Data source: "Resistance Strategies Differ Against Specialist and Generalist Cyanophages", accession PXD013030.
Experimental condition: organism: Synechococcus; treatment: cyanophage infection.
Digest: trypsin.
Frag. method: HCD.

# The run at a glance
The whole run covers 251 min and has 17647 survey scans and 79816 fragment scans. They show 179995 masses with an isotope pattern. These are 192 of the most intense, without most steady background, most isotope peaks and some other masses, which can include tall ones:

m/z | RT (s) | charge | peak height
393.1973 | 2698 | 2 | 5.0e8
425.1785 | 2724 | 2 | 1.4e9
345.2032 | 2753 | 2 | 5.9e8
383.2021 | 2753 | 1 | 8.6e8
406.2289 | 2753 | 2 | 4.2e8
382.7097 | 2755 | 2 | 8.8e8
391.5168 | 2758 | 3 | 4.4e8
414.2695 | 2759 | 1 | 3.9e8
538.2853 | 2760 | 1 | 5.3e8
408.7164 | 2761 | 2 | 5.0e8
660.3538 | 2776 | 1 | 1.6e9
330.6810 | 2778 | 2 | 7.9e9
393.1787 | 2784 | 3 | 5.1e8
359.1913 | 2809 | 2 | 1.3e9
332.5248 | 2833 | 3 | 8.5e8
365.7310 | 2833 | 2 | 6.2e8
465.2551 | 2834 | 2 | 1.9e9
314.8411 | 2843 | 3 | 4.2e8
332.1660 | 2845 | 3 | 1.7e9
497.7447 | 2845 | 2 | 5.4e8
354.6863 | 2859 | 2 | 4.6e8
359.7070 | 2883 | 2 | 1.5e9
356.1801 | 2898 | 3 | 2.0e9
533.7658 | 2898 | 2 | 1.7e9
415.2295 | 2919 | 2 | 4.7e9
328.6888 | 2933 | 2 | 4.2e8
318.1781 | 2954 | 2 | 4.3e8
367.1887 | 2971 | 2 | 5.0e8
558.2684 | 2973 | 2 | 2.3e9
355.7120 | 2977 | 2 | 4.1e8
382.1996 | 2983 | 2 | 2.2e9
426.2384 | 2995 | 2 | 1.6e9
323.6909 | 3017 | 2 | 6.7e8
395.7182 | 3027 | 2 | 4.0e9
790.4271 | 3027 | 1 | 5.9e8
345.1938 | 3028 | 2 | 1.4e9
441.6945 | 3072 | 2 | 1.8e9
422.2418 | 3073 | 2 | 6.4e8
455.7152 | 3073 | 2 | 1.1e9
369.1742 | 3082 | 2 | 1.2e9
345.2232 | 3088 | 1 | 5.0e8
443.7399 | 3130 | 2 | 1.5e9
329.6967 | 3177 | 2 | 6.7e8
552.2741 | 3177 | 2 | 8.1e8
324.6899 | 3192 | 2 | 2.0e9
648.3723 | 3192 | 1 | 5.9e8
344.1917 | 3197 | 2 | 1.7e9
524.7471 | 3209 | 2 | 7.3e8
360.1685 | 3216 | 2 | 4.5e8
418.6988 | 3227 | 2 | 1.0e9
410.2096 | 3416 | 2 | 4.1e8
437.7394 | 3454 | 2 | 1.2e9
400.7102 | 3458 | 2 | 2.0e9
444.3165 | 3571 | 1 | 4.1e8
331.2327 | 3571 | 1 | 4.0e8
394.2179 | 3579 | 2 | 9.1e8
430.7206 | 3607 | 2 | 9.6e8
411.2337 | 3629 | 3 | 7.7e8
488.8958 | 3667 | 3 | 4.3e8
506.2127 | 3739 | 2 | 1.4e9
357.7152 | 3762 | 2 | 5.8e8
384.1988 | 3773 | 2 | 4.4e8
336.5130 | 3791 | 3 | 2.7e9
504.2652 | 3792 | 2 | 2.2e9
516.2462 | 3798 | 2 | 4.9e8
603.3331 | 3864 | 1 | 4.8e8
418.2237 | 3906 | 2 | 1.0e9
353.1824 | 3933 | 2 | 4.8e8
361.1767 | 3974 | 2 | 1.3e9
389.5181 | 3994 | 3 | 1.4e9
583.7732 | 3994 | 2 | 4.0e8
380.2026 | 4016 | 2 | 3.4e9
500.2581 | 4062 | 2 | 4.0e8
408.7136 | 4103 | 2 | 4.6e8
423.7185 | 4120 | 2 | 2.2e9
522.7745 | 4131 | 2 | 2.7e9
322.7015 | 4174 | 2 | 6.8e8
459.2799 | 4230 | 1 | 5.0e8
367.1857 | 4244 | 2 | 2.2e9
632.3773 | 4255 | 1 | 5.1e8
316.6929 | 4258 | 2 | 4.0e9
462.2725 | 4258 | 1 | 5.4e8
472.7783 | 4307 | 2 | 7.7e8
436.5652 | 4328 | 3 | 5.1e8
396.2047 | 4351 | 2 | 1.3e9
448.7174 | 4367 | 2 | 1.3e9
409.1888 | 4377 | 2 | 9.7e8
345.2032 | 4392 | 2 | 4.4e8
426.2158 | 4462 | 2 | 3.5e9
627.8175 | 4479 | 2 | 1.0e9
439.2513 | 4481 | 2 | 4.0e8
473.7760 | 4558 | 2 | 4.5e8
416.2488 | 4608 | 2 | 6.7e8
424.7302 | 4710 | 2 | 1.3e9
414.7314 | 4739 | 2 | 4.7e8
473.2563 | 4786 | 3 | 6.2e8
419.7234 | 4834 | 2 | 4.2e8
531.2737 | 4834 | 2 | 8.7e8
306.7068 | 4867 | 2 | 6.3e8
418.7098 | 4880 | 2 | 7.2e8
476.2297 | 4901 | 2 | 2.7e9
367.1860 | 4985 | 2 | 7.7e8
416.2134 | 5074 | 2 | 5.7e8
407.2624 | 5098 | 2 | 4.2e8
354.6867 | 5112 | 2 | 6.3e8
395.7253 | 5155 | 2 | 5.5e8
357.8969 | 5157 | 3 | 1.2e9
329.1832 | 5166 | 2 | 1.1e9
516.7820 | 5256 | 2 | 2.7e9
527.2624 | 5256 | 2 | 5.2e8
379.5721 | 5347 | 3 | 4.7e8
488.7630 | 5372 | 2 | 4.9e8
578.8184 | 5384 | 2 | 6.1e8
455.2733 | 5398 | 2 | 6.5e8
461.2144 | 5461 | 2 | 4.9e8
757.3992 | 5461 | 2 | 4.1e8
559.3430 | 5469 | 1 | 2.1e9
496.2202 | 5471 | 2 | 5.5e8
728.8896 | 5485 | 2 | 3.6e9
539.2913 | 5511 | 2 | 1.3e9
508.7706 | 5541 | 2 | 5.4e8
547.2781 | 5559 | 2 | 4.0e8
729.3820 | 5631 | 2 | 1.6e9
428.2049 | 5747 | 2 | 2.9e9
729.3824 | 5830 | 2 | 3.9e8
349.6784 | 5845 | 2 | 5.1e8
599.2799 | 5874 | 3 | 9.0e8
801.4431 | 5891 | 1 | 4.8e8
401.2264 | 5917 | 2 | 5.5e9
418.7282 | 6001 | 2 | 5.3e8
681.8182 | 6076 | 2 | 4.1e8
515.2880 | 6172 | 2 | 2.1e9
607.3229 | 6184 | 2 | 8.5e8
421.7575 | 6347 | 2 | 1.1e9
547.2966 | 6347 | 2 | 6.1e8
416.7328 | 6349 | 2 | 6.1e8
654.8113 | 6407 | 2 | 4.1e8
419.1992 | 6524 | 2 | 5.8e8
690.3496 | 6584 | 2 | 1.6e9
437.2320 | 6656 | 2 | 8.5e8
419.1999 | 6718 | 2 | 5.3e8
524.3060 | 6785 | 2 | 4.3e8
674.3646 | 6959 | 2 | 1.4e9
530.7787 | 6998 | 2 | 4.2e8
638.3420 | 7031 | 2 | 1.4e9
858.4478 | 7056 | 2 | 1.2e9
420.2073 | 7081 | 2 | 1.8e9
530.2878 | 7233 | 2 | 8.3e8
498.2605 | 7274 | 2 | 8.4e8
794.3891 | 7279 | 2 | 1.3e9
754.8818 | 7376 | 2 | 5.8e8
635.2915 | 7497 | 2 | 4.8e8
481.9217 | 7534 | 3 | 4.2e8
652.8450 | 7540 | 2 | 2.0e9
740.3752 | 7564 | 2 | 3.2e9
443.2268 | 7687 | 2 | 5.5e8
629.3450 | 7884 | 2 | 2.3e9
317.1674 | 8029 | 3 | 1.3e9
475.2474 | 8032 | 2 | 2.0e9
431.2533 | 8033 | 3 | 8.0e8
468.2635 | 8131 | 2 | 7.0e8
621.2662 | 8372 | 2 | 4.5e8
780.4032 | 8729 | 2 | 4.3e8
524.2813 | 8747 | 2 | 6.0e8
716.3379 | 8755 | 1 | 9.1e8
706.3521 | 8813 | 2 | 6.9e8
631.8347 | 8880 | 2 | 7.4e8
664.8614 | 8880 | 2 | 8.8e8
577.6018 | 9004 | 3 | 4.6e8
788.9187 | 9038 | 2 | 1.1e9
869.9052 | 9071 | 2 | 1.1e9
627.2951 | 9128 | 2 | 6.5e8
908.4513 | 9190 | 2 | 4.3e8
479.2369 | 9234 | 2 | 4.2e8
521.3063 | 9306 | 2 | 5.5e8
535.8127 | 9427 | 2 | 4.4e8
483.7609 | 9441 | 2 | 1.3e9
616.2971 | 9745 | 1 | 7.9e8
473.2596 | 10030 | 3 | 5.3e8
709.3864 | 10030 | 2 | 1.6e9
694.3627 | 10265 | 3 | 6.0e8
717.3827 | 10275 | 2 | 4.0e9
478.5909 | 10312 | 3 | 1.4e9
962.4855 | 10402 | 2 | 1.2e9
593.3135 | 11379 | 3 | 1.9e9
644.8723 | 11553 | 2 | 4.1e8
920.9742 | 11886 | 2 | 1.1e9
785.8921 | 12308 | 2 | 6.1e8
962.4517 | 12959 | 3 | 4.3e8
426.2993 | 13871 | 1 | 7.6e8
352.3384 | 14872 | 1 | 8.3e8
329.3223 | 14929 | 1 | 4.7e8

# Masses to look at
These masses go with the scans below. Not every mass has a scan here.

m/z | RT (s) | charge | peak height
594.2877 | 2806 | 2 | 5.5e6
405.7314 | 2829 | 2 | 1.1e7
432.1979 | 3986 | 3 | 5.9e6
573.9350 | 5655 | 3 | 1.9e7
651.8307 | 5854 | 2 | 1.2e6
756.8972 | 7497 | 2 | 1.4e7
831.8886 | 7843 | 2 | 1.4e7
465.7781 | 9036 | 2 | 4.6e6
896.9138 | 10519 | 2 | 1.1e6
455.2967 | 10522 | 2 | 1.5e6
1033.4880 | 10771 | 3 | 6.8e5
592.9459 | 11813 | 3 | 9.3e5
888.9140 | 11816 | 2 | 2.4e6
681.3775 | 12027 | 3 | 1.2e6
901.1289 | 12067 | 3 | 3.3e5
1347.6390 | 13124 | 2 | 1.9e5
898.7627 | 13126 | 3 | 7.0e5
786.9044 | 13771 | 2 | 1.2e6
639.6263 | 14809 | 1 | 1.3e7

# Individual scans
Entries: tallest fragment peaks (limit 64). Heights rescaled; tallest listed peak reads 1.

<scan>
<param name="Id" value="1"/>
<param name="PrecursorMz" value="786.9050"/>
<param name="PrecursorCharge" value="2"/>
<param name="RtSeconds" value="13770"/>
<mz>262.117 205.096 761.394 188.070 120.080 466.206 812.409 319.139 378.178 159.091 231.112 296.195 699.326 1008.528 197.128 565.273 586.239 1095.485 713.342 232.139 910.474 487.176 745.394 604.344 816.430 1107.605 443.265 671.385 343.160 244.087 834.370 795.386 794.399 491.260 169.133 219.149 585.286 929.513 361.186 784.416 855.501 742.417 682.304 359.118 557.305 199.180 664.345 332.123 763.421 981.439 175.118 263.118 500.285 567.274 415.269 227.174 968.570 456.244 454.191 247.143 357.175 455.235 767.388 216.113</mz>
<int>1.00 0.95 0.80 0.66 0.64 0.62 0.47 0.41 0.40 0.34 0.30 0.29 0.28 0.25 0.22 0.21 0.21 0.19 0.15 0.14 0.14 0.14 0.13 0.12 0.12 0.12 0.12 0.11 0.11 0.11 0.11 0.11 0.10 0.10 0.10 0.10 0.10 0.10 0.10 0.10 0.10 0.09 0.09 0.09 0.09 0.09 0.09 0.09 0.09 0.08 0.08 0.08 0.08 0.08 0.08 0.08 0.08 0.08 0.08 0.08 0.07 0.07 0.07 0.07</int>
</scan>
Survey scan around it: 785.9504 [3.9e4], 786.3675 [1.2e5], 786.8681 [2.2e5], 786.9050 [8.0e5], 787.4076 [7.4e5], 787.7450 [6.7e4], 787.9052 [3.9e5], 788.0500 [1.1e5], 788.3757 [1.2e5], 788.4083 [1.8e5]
Possible identities:
* LIDQDQVPVVFGGW (0.99)
Matched peaks:
205.10,y1+ +W
262.12,y2+ +G
319.14,y3+ +G
466.21,y4+ +F
565.27,y5+ +V
664.35,y6+ +V
761.39,y7+ +P
227.17,b2+ +LI
585.29,b5+ +DQD
713.34,b6+ +Q
812.41,b7+ +V
1008.53,b9+ +PV
1107.61,b10+ +V
567.27,b5-H2O+
794.40,b7-H2O+
795.39,b7-NH3+
199.18,a2+
784.42,a7+
169.13,int VP-CO
197.13,int VP
219.15,int VF-CO
247.14,int VF
296.20,int VPV
343.16,int DQV
357.18,int IDQ
359.12,int DQD
361.19,int VFGG
443.27,int PVVF
487.18,int DQDQ
500.29,int PVVFG
557.31,int PVVFGG
120.08,imm(F)
159.09,imm(W)

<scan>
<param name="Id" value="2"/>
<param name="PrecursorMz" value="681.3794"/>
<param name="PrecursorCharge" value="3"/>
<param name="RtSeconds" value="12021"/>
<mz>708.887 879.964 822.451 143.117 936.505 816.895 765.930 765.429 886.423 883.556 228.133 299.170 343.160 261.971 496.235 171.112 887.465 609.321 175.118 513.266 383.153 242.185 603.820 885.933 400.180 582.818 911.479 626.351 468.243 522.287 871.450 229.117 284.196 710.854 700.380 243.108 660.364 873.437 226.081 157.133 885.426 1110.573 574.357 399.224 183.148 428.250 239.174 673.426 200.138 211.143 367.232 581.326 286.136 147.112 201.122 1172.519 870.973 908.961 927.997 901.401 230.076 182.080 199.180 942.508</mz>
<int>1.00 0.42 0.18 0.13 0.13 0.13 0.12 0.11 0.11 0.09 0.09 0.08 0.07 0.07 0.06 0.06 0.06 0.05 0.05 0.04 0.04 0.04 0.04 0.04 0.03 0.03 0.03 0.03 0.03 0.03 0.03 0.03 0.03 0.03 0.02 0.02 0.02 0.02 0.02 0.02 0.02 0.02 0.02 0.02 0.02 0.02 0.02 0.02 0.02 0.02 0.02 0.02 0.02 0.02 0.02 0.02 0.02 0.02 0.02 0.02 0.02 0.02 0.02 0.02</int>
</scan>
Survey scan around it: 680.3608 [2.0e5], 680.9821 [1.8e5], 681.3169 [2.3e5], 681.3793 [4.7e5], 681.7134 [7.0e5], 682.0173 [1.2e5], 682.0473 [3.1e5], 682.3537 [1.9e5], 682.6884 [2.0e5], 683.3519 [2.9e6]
Possible identities:
* GLIN(deam)NLPLYRPGISPNFR (0.99)
Matched peaks:
175.12,y1+ +R
887.47,y8+
522.29,y9++ +R
603.82,y10++ +Y
660.36,y11++ +L
708.89,y12++ +P
765.43,y13++ +L
822.45,y14++ +N
879.96,y15++ +N(deam)
936.51,y16++ +I
171.11,b2+ +GL
284.20,b3+ +I
399.22,b4+ +N(deam)
513.27,b5+ +N
626.35,b6+ +L
700.38,y12-NH3++
871.45,y15-NH3++
928.00,y16-NH3++
496.24,b5-NH3+
609.32,b6-NH3+
143.12,a2+
183.15,int LP-CO
200.14,int NL-CO
201.12,int IS
211.14,int LP
228.13,int NL
229.12,int IN(deam)
230.08,int N(deam)N
343.16,int IN(deam)N
765.93,y13++ isotope

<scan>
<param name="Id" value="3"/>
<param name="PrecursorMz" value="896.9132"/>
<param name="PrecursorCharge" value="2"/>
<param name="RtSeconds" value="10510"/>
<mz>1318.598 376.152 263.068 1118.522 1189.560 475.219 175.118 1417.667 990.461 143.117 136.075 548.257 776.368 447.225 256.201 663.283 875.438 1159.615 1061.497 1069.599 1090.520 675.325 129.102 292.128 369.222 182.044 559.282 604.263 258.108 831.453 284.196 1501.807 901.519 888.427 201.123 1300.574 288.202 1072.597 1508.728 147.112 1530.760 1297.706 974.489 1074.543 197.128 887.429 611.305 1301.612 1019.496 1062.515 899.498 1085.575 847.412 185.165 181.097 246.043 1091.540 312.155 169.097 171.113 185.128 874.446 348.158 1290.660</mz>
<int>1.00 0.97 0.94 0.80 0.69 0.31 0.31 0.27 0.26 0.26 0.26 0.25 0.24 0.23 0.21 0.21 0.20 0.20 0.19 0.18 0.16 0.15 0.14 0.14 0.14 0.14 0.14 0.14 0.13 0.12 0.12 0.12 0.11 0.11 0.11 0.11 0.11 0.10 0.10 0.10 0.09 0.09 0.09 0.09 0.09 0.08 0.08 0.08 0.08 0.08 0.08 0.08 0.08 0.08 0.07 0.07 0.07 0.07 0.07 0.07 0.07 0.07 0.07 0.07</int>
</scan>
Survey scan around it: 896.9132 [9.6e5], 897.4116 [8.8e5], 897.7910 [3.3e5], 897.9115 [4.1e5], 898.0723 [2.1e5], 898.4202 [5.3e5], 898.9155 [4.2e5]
Possible identities:
* DM(ox)LVEAGADVLDNQMR (0.99)
Matched peaks:
175.12,y1+ +R
548.26,y4+ +NQM
663.28,y5+ +D
776.37,y6+ +L
875.44,y7+ +V
990.46,y8+ +D
1061.50,y9+ +A
1118.52,y10+ +G
1189.56,y11+ +A
1318.60,y12+ +E
1417.67,y13+ +V
1530.76,y14+ +L
263.07,b2+ +DM(ox)
376.15,b3+ +L
475.22,b4+ +V
604.26,b5+ +E
312.16,b3-CH4SO+
611.31,b6-CH4SO+
348.16,a3+
447.23,a4+
258.11,int EAG

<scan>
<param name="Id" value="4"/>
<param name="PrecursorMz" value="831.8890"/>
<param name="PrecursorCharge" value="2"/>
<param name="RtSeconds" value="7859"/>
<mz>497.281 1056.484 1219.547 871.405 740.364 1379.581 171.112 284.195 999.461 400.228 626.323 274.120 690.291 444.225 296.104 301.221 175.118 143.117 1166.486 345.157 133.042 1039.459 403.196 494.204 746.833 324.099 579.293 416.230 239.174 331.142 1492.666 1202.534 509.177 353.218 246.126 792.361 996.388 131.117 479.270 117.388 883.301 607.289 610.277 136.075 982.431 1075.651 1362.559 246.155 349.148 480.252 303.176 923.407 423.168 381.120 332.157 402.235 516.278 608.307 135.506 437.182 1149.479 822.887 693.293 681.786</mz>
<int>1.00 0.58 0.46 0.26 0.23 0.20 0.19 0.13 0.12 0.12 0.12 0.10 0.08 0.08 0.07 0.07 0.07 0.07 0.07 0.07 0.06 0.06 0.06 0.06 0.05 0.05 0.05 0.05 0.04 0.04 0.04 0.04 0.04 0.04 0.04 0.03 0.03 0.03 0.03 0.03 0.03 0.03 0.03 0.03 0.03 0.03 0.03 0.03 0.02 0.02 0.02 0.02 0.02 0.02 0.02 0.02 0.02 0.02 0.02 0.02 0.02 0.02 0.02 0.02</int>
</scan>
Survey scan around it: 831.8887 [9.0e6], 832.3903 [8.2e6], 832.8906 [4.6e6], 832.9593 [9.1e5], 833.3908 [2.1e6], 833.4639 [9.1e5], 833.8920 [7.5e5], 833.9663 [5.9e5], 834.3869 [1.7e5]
Possible identities:
* VALC(cam)YGQMNEPPGAR (0.99)
Matched peaks:
175.12,y1+ +R
246.16,y2+ +A
303.18,y3+ +G
400.23,y4+ +P
497.28,y5+ +P
626.32,y6+ +E
740.36,y7+ +N
871.41,y8+ +M
999.46,y9+ +Q
1056.48,y10+ +G
1219.55,y11+ +Y
610.28,y11++
1379.58,y12+ +C(cam)
690.29,y12++
1492.67,y13+ +L
746.83,y13++
171.11,b2+ +VA
284.20,b3+ +L
444.23,b4+ +C(cam)
607.29,b5+ +Y
792.36,b7+ +GQ
923.41,b8+ +M
1166.49,b10+ +NE
480.25,y5-NH3+
608.31,y6-H2O+
982.43,y9-NH3+
1039.46,y10-NH3+
1362.56,y12-NH3+
143.12,a2+
416.23,a4+
579.29,a5+
822.89,parent-H2O++
246.13,int LC(cam)-CO
274.12,int LC(cam)
296.10,int C(cam)Y-CO
324.10,int C(cam)Y
345.16,int ALC(cam)
349.15,int YGQ
381.12,int C(cam)YG
437.18,int LC(cam)Y
494.20,int LC(cam)YG
509.18,int C(cam)YGQ
133.04,imm(C(cam))
136.08,imm(Y)

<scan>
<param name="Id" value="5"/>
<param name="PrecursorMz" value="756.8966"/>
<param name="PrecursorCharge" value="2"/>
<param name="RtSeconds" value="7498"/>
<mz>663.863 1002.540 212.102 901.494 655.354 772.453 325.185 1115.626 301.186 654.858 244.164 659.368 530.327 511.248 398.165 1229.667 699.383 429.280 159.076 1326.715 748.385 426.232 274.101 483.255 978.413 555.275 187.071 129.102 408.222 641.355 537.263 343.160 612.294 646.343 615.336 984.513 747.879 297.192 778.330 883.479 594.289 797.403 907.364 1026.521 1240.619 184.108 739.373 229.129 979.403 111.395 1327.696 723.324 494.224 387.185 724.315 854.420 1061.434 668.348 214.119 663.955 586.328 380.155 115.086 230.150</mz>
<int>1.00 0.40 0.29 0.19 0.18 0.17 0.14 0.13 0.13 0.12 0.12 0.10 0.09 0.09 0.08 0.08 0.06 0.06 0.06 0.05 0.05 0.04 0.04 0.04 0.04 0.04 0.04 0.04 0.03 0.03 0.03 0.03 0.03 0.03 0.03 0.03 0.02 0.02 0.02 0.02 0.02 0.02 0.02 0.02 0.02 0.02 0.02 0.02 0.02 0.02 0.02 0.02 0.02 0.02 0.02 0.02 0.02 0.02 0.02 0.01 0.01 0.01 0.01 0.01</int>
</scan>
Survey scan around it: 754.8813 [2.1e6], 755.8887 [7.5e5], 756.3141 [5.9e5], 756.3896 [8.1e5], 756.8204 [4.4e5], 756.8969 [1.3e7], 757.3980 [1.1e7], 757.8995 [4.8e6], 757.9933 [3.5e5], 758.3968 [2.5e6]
Possible identities:
* DAPNLTELETK(cam)PK (0.70)
Matched peaks:
244.16,y2+ +PK
429.28,y3+ +K(cam)
530.33,y4+ +T
659.37,y5+ +E
772.45,y6+ +L
901.49,y7+ +E
1002.54,y8+ +T
1115.63,y9+ +L
1229.67,y10+ +N
615.34,y10++
1326.72,y11+ +P
663.86,y11++
699.38,y12++ +A
187.07,b2+ +DA
398.17,b4+ +PN
511.25,b5+ +L
612.29,b6+ +T
854.42,b8+ +EL
129.10,y1-H2O+
641.36,y5-H2O+
883.48,y7-H2O+
654.86,y11-H2O++
655.35,y11-NH3++
380.16,b4-H2O+
494.22,b5-NH3+
594.29,b6-H2O+
723.32,b7-H2O+
724.32,b7-NH3+
159.08,a2+
483.26,a5+
748.39,parent-NH3++
184.11,int PN-CO
212.10,int PN
325.19,int PNL
426.23,int PNLT
555.28,int PNLTE

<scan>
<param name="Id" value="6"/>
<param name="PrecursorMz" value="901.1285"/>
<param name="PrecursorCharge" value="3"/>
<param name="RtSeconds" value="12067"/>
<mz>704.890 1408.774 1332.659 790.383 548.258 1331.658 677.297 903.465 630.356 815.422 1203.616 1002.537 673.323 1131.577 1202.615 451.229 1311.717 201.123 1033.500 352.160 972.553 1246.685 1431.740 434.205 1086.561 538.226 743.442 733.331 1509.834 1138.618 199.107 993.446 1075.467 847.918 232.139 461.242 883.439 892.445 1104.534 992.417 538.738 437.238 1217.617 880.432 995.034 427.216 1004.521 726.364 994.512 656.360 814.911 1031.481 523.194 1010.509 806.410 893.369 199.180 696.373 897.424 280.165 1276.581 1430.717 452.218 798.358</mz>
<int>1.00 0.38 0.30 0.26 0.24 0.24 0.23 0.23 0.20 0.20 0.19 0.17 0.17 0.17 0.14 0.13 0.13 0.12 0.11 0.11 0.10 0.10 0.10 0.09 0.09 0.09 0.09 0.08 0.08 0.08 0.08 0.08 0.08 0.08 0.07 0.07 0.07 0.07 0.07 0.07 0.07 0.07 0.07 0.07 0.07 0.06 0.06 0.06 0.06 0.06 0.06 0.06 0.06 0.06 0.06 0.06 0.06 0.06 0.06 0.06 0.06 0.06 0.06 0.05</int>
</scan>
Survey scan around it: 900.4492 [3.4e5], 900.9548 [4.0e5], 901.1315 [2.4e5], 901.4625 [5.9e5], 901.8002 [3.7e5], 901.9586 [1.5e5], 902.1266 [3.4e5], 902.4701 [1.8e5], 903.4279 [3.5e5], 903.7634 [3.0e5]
Possible identities:
* FNM(ox)NPLC(cam)VTVTPPLETQLGAQNLK (0.90)
Matched peaks:
630.36,y6+
743.44,y7+ +L
972.55,y9+ +TQ
1311.72,y12+ +PLE
656.36,y12++
1408.77,y13+ +P
704.89,y13++
1509.83,y14+ +T
523.19,b4+
733.33,b6+ +PL
893.37,b7+ +C(cam)
992.42,b8+ +V
696.37,y13-NH3++
1138.62,y21-NH3++
1075.47,b9-H2O+
1276.58,b11-NH3+
437.24,int PPLE
Another precursor seems to contribute: GNPTVEAEVLLEGGAMGR, charge 2, m/z 900.45; its peaks: y2+ 232.14, y6+ 548.26, y7+ 677.30, y8+ 790.38, b8+ 798.36, b9+ 897.42, y9+ 903.47, y10+ 1002.54, b10+ 1010.51, y11+ 1131.58, y12+ 1202.62, y13+ 1331.66, y14+ 1430.72

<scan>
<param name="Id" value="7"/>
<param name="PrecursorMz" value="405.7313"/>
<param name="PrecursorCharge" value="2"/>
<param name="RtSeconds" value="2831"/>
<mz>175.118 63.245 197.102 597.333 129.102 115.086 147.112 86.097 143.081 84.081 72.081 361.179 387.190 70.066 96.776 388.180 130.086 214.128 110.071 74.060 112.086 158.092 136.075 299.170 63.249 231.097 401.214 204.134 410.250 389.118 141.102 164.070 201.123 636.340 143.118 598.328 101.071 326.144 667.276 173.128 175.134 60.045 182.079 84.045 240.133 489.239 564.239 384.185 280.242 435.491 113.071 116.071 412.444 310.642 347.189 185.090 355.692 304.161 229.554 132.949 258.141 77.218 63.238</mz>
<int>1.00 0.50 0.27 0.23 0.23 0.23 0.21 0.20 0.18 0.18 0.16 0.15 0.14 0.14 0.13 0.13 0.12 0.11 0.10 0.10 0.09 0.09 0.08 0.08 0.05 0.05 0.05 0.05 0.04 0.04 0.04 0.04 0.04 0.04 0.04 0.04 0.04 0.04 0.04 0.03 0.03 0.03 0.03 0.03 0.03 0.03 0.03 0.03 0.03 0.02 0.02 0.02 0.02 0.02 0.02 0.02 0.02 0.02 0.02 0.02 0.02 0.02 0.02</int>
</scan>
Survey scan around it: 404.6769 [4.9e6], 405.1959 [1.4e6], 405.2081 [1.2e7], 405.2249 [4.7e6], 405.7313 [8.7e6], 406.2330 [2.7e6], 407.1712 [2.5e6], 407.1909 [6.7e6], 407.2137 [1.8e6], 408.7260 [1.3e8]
Possible identities:
* GRPVPER (0.98)
Matched peaks:
175.12,y1+ +R
304.16,y2+ +E
401.21,y3+ +P
597.33,y5+ +PV
299.17,y5++
214.13,b2+ +GR
410.25,b4+ +PV
636.34,b6+ +PE
158.09,y1-NH3+
384.19,y3-NH3+
197.10,b2-NH3+
70.07,imm(P)
72.08,imm(V)
84.05,imm(E-H2O)
112.09,imm(R-NH3)

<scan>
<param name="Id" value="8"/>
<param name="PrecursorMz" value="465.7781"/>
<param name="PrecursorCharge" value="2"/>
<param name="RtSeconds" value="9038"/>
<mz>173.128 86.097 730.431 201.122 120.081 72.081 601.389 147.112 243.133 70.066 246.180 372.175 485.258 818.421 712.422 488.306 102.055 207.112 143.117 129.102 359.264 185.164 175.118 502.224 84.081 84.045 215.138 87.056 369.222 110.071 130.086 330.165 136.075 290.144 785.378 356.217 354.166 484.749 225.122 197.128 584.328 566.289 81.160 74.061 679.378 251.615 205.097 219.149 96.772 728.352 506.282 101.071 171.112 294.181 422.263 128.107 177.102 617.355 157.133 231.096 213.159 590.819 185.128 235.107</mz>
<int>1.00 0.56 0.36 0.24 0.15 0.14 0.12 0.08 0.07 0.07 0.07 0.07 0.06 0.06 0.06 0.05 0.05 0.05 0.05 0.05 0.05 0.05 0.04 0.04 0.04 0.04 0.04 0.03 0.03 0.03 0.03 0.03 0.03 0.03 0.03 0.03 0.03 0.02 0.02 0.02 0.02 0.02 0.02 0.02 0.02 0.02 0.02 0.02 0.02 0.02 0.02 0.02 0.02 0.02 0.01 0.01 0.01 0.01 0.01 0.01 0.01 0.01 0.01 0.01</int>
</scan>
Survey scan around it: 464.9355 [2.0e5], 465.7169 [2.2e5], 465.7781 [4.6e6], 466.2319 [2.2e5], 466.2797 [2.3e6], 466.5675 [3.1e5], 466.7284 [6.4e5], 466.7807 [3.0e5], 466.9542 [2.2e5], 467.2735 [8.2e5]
Possible identities:
* SLEIELVK (0.99)
Matched peaks:
147.11,y1+ +K
246.18,y2+ +V
359.26,y3+ +L
488.31,y4+ +E
601.39,y5+ +I
730.43,y6+ +E
422.26,y7++ +L
201.12,b2+ +SL
330.17,b3+ +E
129.10,y1-H2O+
130.09,y1-NH3+
712.42,y6-H2O+
173.13,a2+
185.16,int LV-CO
213.16,int LV
215.14,int LE-CO
225.12,int LE-H2O
243.13,int LE
354.17,int EIE-H2O
356.22,int LEI
372.18,int EIE
485.26,int LEIE
72.08,imm(V)
84.05,imm(E-H2O)
84.08,imm(K-NH3)
86.10,imm(L/I)
102.06,imm(E)

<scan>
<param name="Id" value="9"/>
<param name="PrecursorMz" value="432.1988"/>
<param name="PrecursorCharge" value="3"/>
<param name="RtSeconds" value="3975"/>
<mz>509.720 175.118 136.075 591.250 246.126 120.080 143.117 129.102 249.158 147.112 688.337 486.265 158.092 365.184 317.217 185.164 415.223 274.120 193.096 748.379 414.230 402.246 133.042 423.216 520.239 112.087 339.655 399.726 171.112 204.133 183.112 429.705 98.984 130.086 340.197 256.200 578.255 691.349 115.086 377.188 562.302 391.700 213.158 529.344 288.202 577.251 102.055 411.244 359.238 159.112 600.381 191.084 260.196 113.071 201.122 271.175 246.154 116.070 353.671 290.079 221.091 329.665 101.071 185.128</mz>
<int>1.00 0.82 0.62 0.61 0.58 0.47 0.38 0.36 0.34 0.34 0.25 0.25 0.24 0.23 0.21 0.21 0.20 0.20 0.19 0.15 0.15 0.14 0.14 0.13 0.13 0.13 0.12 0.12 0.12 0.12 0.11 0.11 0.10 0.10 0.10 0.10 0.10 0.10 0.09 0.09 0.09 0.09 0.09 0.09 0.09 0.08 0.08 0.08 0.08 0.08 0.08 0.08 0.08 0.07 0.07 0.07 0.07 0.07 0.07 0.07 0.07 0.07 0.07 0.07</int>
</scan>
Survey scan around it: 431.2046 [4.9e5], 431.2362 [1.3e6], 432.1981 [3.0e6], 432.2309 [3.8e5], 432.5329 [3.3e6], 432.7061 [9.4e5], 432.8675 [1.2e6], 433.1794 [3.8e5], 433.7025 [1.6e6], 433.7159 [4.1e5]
Possible identities:
* LYC(cam)EAPDRDR (0.99)
Matched peaks:
175.12,y1+ +R
329.67,y5++
365.18,y6++ +A
429.71,y7++ +E
509.72,y8++ +C(cam)
591.25,y9++ +Y
158.09,y1-NH3+
249.16,a2+
102.06,imm(E)
112.09,imm(R-NH3)
133.04,imm(C(cam))
136.08,imm(Y)

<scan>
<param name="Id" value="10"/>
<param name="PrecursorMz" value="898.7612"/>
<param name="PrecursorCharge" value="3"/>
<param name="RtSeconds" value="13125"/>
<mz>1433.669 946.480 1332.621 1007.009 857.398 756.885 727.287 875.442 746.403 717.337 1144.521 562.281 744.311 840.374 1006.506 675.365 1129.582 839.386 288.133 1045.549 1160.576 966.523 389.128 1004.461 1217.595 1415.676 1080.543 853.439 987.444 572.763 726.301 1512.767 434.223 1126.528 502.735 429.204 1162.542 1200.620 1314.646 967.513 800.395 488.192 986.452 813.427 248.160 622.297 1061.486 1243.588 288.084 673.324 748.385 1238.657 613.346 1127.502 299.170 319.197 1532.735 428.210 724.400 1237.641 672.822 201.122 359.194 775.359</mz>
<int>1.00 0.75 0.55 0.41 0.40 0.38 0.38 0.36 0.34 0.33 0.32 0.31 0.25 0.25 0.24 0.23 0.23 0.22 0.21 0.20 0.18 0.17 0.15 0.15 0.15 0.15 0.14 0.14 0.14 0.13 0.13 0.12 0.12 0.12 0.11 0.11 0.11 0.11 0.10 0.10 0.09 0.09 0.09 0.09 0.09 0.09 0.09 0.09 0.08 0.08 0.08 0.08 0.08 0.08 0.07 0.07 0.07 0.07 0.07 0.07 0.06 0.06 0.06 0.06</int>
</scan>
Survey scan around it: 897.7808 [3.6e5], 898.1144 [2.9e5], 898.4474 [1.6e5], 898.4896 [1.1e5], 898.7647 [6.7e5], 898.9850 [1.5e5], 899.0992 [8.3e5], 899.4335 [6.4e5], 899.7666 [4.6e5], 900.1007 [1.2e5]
Possible identities:
* QTGEDNVLFGTVTN(deam)GDVAEAIQDATK (0.99)
Matched peaks:
248.16,y2+ +TK
319.20,y3+ +A
434.22,y4+ +D
562.28,y5+ +Q
675.37,y6+ +I
746.40,y7+ +A
875.44,y8+ +E
946.48,y9+ +A
1045.55,y10+ +V
1160.58,y11+ +D
1217.60,y12+ +G
1332.62,y13+ +N(deam)
1433.67,y14+ +T
717.34,y14++
1532.74,y15+ +V
744.31,b7+
857.40,b8+ +L
1004.46,b9+ +F
1061.49,b10+ +G
1162.54,b11+ +T
726.30,b7-H2O+
727.29,b7-NH3+
839.39,b8-H2O+
840.37,b8-NH3+
986.45,b9-H2O+
987.44,b9-NH3+
1144.52,b11-H2O+
1243.59,b12-H2O+
201.12,int TV
288.08,int N(deam)GD
359.19,int GTVT
389.13,int TN(deam)GD
428.21,int AIQD

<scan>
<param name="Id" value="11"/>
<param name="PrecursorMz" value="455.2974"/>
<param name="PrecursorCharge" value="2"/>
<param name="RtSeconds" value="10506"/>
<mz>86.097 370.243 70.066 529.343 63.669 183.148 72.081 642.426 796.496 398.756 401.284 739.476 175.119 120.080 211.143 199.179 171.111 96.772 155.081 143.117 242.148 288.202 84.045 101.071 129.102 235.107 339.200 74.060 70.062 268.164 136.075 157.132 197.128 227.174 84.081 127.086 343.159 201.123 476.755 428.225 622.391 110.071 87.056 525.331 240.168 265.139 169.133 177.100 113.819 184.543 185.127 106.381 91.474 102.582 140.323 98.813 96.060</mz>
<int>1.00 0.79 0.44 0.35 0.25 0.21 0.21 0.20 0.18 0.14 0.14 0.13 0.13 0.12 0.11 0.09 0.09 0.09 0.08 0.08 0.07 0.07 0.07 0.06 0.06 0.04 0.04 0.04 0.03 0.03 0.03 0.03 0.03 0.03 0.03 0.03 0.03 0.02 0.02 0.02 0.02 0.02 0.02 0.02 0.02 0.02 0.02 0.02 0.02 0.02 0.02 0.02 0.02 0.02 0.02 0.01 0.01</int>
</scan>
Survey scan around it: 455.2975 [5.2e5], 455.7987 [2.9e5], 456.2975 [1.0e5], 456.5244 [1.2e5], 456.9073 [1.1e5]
Possible identities:
* LGPLQLLR (0.99)
Matched peaks:
175.12,y1+ +R
288.20,y2+ +L
401.28,y3+ +L
529.34,y4+ +Q
642.43,y5+ +L
739.48,y6+ +P
370.24,y6++
796.50,y7+ +G
398.76,y7++
171.11,b2+ +LG
268.16,b3+ +P
622.39,b6+ +LQL
143.12,a2+
240.17,a3+
127.09,int GP-CO
155.08,int GP
183.15,int PL-CO
199.18,int LL-CO
211.14,int PL
227.17,int LL
242.15,int LQ
339.20,int PLQ
70.07,imm(P)
84.05,imm(Q-NH3)
86.10,imm(L/I)
101.07,imm(Q)

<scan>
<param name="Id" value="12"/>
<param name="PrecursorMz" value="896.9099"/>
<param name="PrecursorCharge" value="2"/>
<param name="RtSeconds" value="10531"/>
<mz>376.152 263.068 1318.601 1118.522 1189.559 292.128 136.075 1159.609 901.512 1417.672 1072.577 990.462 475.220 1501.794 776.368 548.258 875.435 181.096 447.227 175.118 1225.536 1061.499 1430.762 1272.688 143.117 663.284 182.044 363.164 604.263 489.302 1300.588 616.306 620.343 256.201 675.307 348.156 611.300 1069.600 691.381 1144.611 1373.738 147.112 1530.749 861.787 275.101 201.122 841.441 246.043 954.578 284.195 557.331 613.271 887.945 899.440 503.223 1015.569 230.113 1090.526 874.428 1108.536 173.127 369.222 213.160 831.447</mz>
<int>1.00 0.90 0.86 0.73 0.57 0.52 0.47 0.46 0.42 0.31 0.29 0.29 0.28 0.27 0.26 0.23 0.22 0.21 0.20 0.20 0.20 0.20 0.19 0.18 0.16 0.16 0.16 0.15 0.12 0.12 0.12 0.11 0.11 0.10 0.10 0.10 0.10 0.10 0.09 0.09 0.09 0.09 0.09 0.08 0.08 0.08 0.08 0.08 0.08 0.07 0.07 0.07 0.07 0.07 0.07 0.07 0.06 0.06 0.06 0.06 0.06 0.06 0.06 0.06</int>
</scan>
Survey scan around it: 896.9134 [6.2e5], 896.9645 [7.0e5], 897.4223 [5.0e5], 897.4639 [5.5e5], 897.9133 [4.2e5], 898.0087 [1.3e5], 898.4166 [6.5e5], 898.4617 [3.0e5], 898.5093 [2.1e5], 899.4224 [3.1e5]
The same precursor as scan 3 and at about the same time. Recurring here: scan 3's y7+, y8+, y9+, y10+, y11+, y12+, y13+ and y14+.
Possible identities:
* DM(ox)LVEAGADVLDNQMR (0.99)
Matched peaks:
175.12,y1+ +R
548.26,y4+ +NQM
663.28,y5+ +D
776.37,y6+ +L
875.44,y7+ +V
990.46,y8+ +D
1061.50,y9+ +A
1118.52,y10+ +G
1189.56,y11+ +A
1318.60,y12+ +E
1417.67,y13+ +V
1530.75,y14+ +L
263.07,b2+ +DM(ox)
376.15,b3+ +L
475.22,b4+ +V
604.26,b5+ +E
1300.59,y12-H2O+
611.30,b6-CH4SO+
348.16,a3+
447.23,a4+
213.16,int LV

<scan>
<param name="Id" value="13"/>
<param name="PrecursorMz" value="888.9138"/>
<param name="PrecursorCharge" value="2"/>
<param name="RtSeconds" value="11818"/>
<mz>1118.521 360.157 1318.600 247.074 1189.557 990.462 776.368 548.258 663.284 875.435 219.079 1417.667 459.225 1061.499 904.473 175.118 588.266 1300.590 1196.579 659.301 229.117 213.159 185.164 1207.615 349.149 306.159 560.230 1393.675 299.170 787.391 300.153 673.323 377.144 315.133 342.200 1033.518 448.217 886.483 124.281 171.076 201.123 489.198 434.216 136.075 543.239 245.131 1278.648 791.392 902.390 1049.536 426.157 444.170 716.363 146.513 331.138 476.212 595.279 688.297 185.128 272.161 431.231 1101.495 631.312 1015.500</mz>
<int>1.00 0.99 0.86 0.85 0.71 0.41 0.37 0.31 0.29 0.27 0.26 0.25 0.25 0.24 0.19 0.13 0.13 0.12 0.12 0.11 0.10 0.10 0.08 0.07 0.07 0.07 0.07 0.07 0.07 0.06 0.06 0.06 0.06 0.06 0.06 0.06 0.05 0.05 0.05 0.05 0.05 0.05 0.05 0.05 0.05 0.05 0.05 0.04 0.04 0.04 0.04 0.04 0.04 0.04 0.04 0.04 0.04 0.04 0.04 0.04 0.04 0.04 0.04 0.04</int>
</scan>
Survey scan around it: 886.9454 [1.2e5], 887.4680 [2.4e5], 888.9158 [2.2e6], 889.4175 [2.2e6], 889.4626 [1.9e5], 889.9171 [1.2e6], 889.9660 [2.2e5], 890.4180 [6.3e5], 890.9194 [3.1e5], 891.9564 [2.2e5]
Compared with scan 12, this peptide measures about 15.99 Da lighter. Recurring here: scan 12's y6+, y7+, y8+, y9+, y10+, y11+, y12+ and y13+. Shifted by that mass: scan 12's b2+ to 247.07, b3+ to 360.16, b4+ to 459.23, b5+ to 588.27.
Possible identities:
* DMLVEAGADVLDNQMR (0.99)
Matched peaks:
175.12,y1+ +R
306.16,y2+ +M
434.22,y3+ +Q
548.26,y4+ +N
663.28,y5+ +D
776.37,y6+ +L
875.44,y7+ +V
990.46,y8+ +D
1061.50,y9+ +A
1118.52,y10+ +G
1189.56,y11+ +A
595.28,y11++
1318.60,y12+ +E
1417.67,y13+ +V
247.07,b2+ +DM
360.16,b3+ +L
459.23,b4+ +V
588.27,b5+ +E
659.30,b6+ +A
902.39,b9+ +GAD
1101.50,y10-NH3+
1300.59,y12-H2O+
219.08,a2+
431.23,a4+
631.31,a6+
185.16,int LV-CO
201.12,int VE-CO
213.16,int LV
229.12,int VE
245.13,int ML
300.15,int VEA
342.20,int LVE

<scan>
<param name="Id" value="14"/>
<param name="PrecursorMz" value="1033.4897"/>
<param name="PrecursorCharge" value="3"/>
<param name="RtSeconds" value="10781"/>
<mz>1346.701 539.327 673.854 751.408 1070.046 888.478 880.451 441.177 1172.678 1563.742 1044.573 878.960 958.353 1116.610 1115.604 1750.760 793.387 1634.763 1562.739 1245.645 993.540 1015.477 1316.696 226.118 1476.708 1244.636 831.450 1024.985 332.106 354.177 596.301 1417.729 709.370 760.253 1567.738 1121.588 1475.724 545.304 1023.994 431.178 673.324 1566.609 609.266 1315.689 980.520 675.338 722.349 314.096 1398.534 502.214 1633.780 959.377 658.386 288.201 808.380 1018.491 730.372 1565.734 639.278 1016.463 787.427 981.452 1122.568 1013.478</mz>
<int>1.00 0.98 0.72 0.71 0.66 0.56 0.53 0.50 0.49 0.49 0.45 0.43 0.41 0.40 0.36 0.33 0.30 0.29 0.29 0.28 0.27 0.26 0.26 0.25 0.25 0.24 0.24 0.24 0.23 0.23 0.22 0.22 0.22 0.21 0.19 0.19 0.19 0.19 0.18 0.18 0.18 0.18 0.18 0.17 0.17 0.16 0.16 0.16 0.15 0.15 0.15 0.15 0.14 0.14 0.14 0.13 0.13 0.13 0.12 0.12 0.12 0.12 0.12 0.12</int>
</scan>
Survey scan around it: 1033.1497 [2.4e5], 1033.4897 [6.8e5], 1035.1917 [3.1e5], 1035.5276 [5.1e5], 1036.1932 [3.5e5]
Possible identities:
* AIDDDDDPTPPMDPALAPQQLEPDPAPVR with an M+2 precursor (0.90)
Matched peaks:
539.33,y5+
751.41,y7+ +PD
880.45,y8+ +E
993.54,y9+ +L
1121.59,y10+ +Q
1346.70,y12+ +PQ
673.85,y12++
1417.73,y13+ +A
709.37,y13++
1070.05,y20++
760.25,b7+
958.35,b9+ +PT
1398.53,b13+
1566.61,b15+ +PA
1750.76,b17+ +LA
354.18,int PQQ
441.18,int PPMD
596.30,int PQQLE
609.27,int PPMDPA
639.28,int PTPPMD

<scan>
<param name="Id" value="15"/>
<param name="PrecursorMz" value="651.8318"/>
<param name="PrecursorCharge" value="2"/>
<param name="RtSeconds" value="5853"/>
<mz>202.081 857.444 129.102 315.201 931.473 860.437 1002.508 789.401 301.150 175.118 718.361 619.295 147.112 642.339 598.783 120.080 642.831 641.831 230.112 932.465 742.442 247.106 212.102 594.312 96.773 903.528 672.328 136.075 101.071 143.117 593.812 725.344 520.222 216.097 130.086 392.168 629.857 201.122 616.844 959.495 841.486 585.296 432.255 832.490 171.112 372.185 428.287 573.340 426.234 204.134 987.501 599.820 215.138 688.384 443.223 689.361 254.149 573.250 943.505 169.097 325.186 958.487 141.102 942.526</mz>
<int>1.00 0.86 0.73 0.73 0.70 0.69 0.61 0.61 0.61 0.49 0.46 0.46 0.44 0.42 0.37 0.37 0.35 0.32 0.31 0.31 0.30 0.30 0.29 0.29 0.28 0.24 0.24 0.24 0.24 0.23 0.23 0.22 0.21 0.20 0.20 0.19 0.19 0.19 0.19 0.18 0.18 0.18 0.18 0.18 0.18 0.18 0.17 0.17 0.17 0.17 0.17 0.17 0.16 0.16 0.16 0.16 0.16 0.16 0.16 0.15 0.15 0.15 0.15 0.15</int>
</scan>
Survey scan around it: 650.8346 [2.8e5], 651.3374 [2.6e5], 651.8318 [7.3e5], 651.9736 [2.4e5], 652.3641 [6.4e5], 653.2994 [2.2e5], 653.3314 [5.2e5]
Possible identities:
* SNVAAAAVVQGC(cam)R (0.99)
Matched peaks:
175.12,y1+ +R
392.17,y3+ +GC(cam)
520.22,y4+ +Q
619.30,y5+ +V
718.36,y6+ +V
789.40,y7+ +A
860.44,y8+ +A
931.47,y9+ +A
1002.51,y10+ +A
202.08,b2+ +SN
301.15,b3+ +V
372.19,b4+ +A
443.22,b5+ +A
585.30,b7+ +AA
101.07,imm(Q)

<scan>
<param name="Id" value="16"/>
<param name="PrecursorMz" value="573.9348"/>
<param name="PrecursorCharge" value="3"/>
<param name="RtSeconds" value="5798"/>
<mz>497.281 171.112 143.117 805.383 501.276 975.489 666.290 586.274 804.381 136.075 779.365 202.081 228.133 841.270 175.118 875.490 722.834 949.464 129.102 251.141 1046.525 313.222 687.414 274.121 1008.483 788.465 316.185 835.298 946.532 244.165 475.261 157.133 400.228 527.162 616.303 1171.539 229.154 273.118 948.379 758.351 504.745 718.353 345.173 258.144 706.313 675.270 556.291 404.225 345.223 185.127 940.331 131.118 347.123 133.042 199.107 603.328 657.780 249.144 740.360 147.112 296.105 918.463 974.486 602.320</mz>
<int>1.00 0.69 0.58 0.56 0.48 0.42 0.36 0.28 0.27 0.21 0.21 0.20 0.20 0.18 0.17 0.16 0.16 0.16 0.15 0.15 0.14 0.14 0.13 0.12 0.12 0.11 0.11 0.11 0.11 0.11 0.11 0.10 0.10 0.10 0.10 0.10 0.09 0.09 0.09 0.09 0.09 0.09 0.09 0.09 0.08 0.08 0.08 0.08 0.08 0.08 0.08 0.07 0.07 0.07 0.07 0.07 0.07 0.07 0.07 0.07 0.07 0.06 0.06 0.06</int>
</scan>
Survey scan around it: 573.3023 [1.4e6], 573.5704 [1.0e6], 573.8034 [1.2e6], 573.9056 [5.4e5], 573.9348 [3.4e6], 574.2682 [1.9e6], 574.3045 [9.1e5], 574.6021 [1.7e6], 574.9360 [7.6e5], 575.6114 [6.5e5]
Possible identities:
* (cam)-VALC(cam)YGQMNEPPGAR (0.20)
* VALC(cam)YGQM(cam)NEPPGAR (0.15)
The peaks do not settle the modification site.
Matched peaks (top candidate):
175.12,y1+ +R
400.23,y4+ +PGA
497.28,y5+ +P
249.14,y5++
740.36,y7+ +NE
228.13,b2+ +(cam)-VA
129.10,a1+
313.22,a3+
133.04,imm(C(cam))
136.08,imm(Y)

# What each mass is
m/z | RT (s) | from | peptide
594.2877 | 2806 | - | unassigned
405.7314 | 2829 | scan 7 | GRPVPER
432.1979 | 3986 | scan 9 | LYC(cam)EAPDRDR
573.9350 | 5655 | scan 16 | (cam)-VALC(cam)YGQMNEPPGAR (only a guess)
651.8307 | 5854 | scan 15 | SNVAAAAVVQGC(cam)R
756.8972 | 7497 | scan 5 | DAPNLTELETK(cam)PK (uncertain)
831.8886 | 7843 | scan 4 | VALC(cam)YGQMNEPPGAR
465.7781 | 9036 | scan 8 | SLEIELVK
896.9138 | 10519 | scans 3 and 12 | DM(ox)LVEAGADVLDNQMR
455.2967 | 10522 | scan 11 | LGPLQLLR
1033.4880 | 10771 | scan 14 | AIDDDDDPTPPMDPALAPQQLEPDPAPVR with an M+2 precursor
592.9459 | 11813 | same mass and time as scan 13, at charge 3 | DMLVEAGADVLDNQMR
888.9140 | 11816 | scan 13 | DMLVEAGADVLDNQMR
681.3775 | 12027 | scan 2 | GLIN(deam)NLPLYRPGISPNFR
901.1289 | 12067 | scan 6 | FNM(ox)NPLC(cam)VTVTPPLETQLGAQNLK
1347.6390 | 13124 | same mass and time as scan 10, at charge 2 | QTGEDNVLFGTVTN(deam)GDVAEAIQDATK
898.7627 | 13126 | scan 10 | QTGEDNVLFGTVTN(deam)GDVAEAIQDATK
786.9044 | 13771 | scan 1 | LIDQDQVPVVFGGW
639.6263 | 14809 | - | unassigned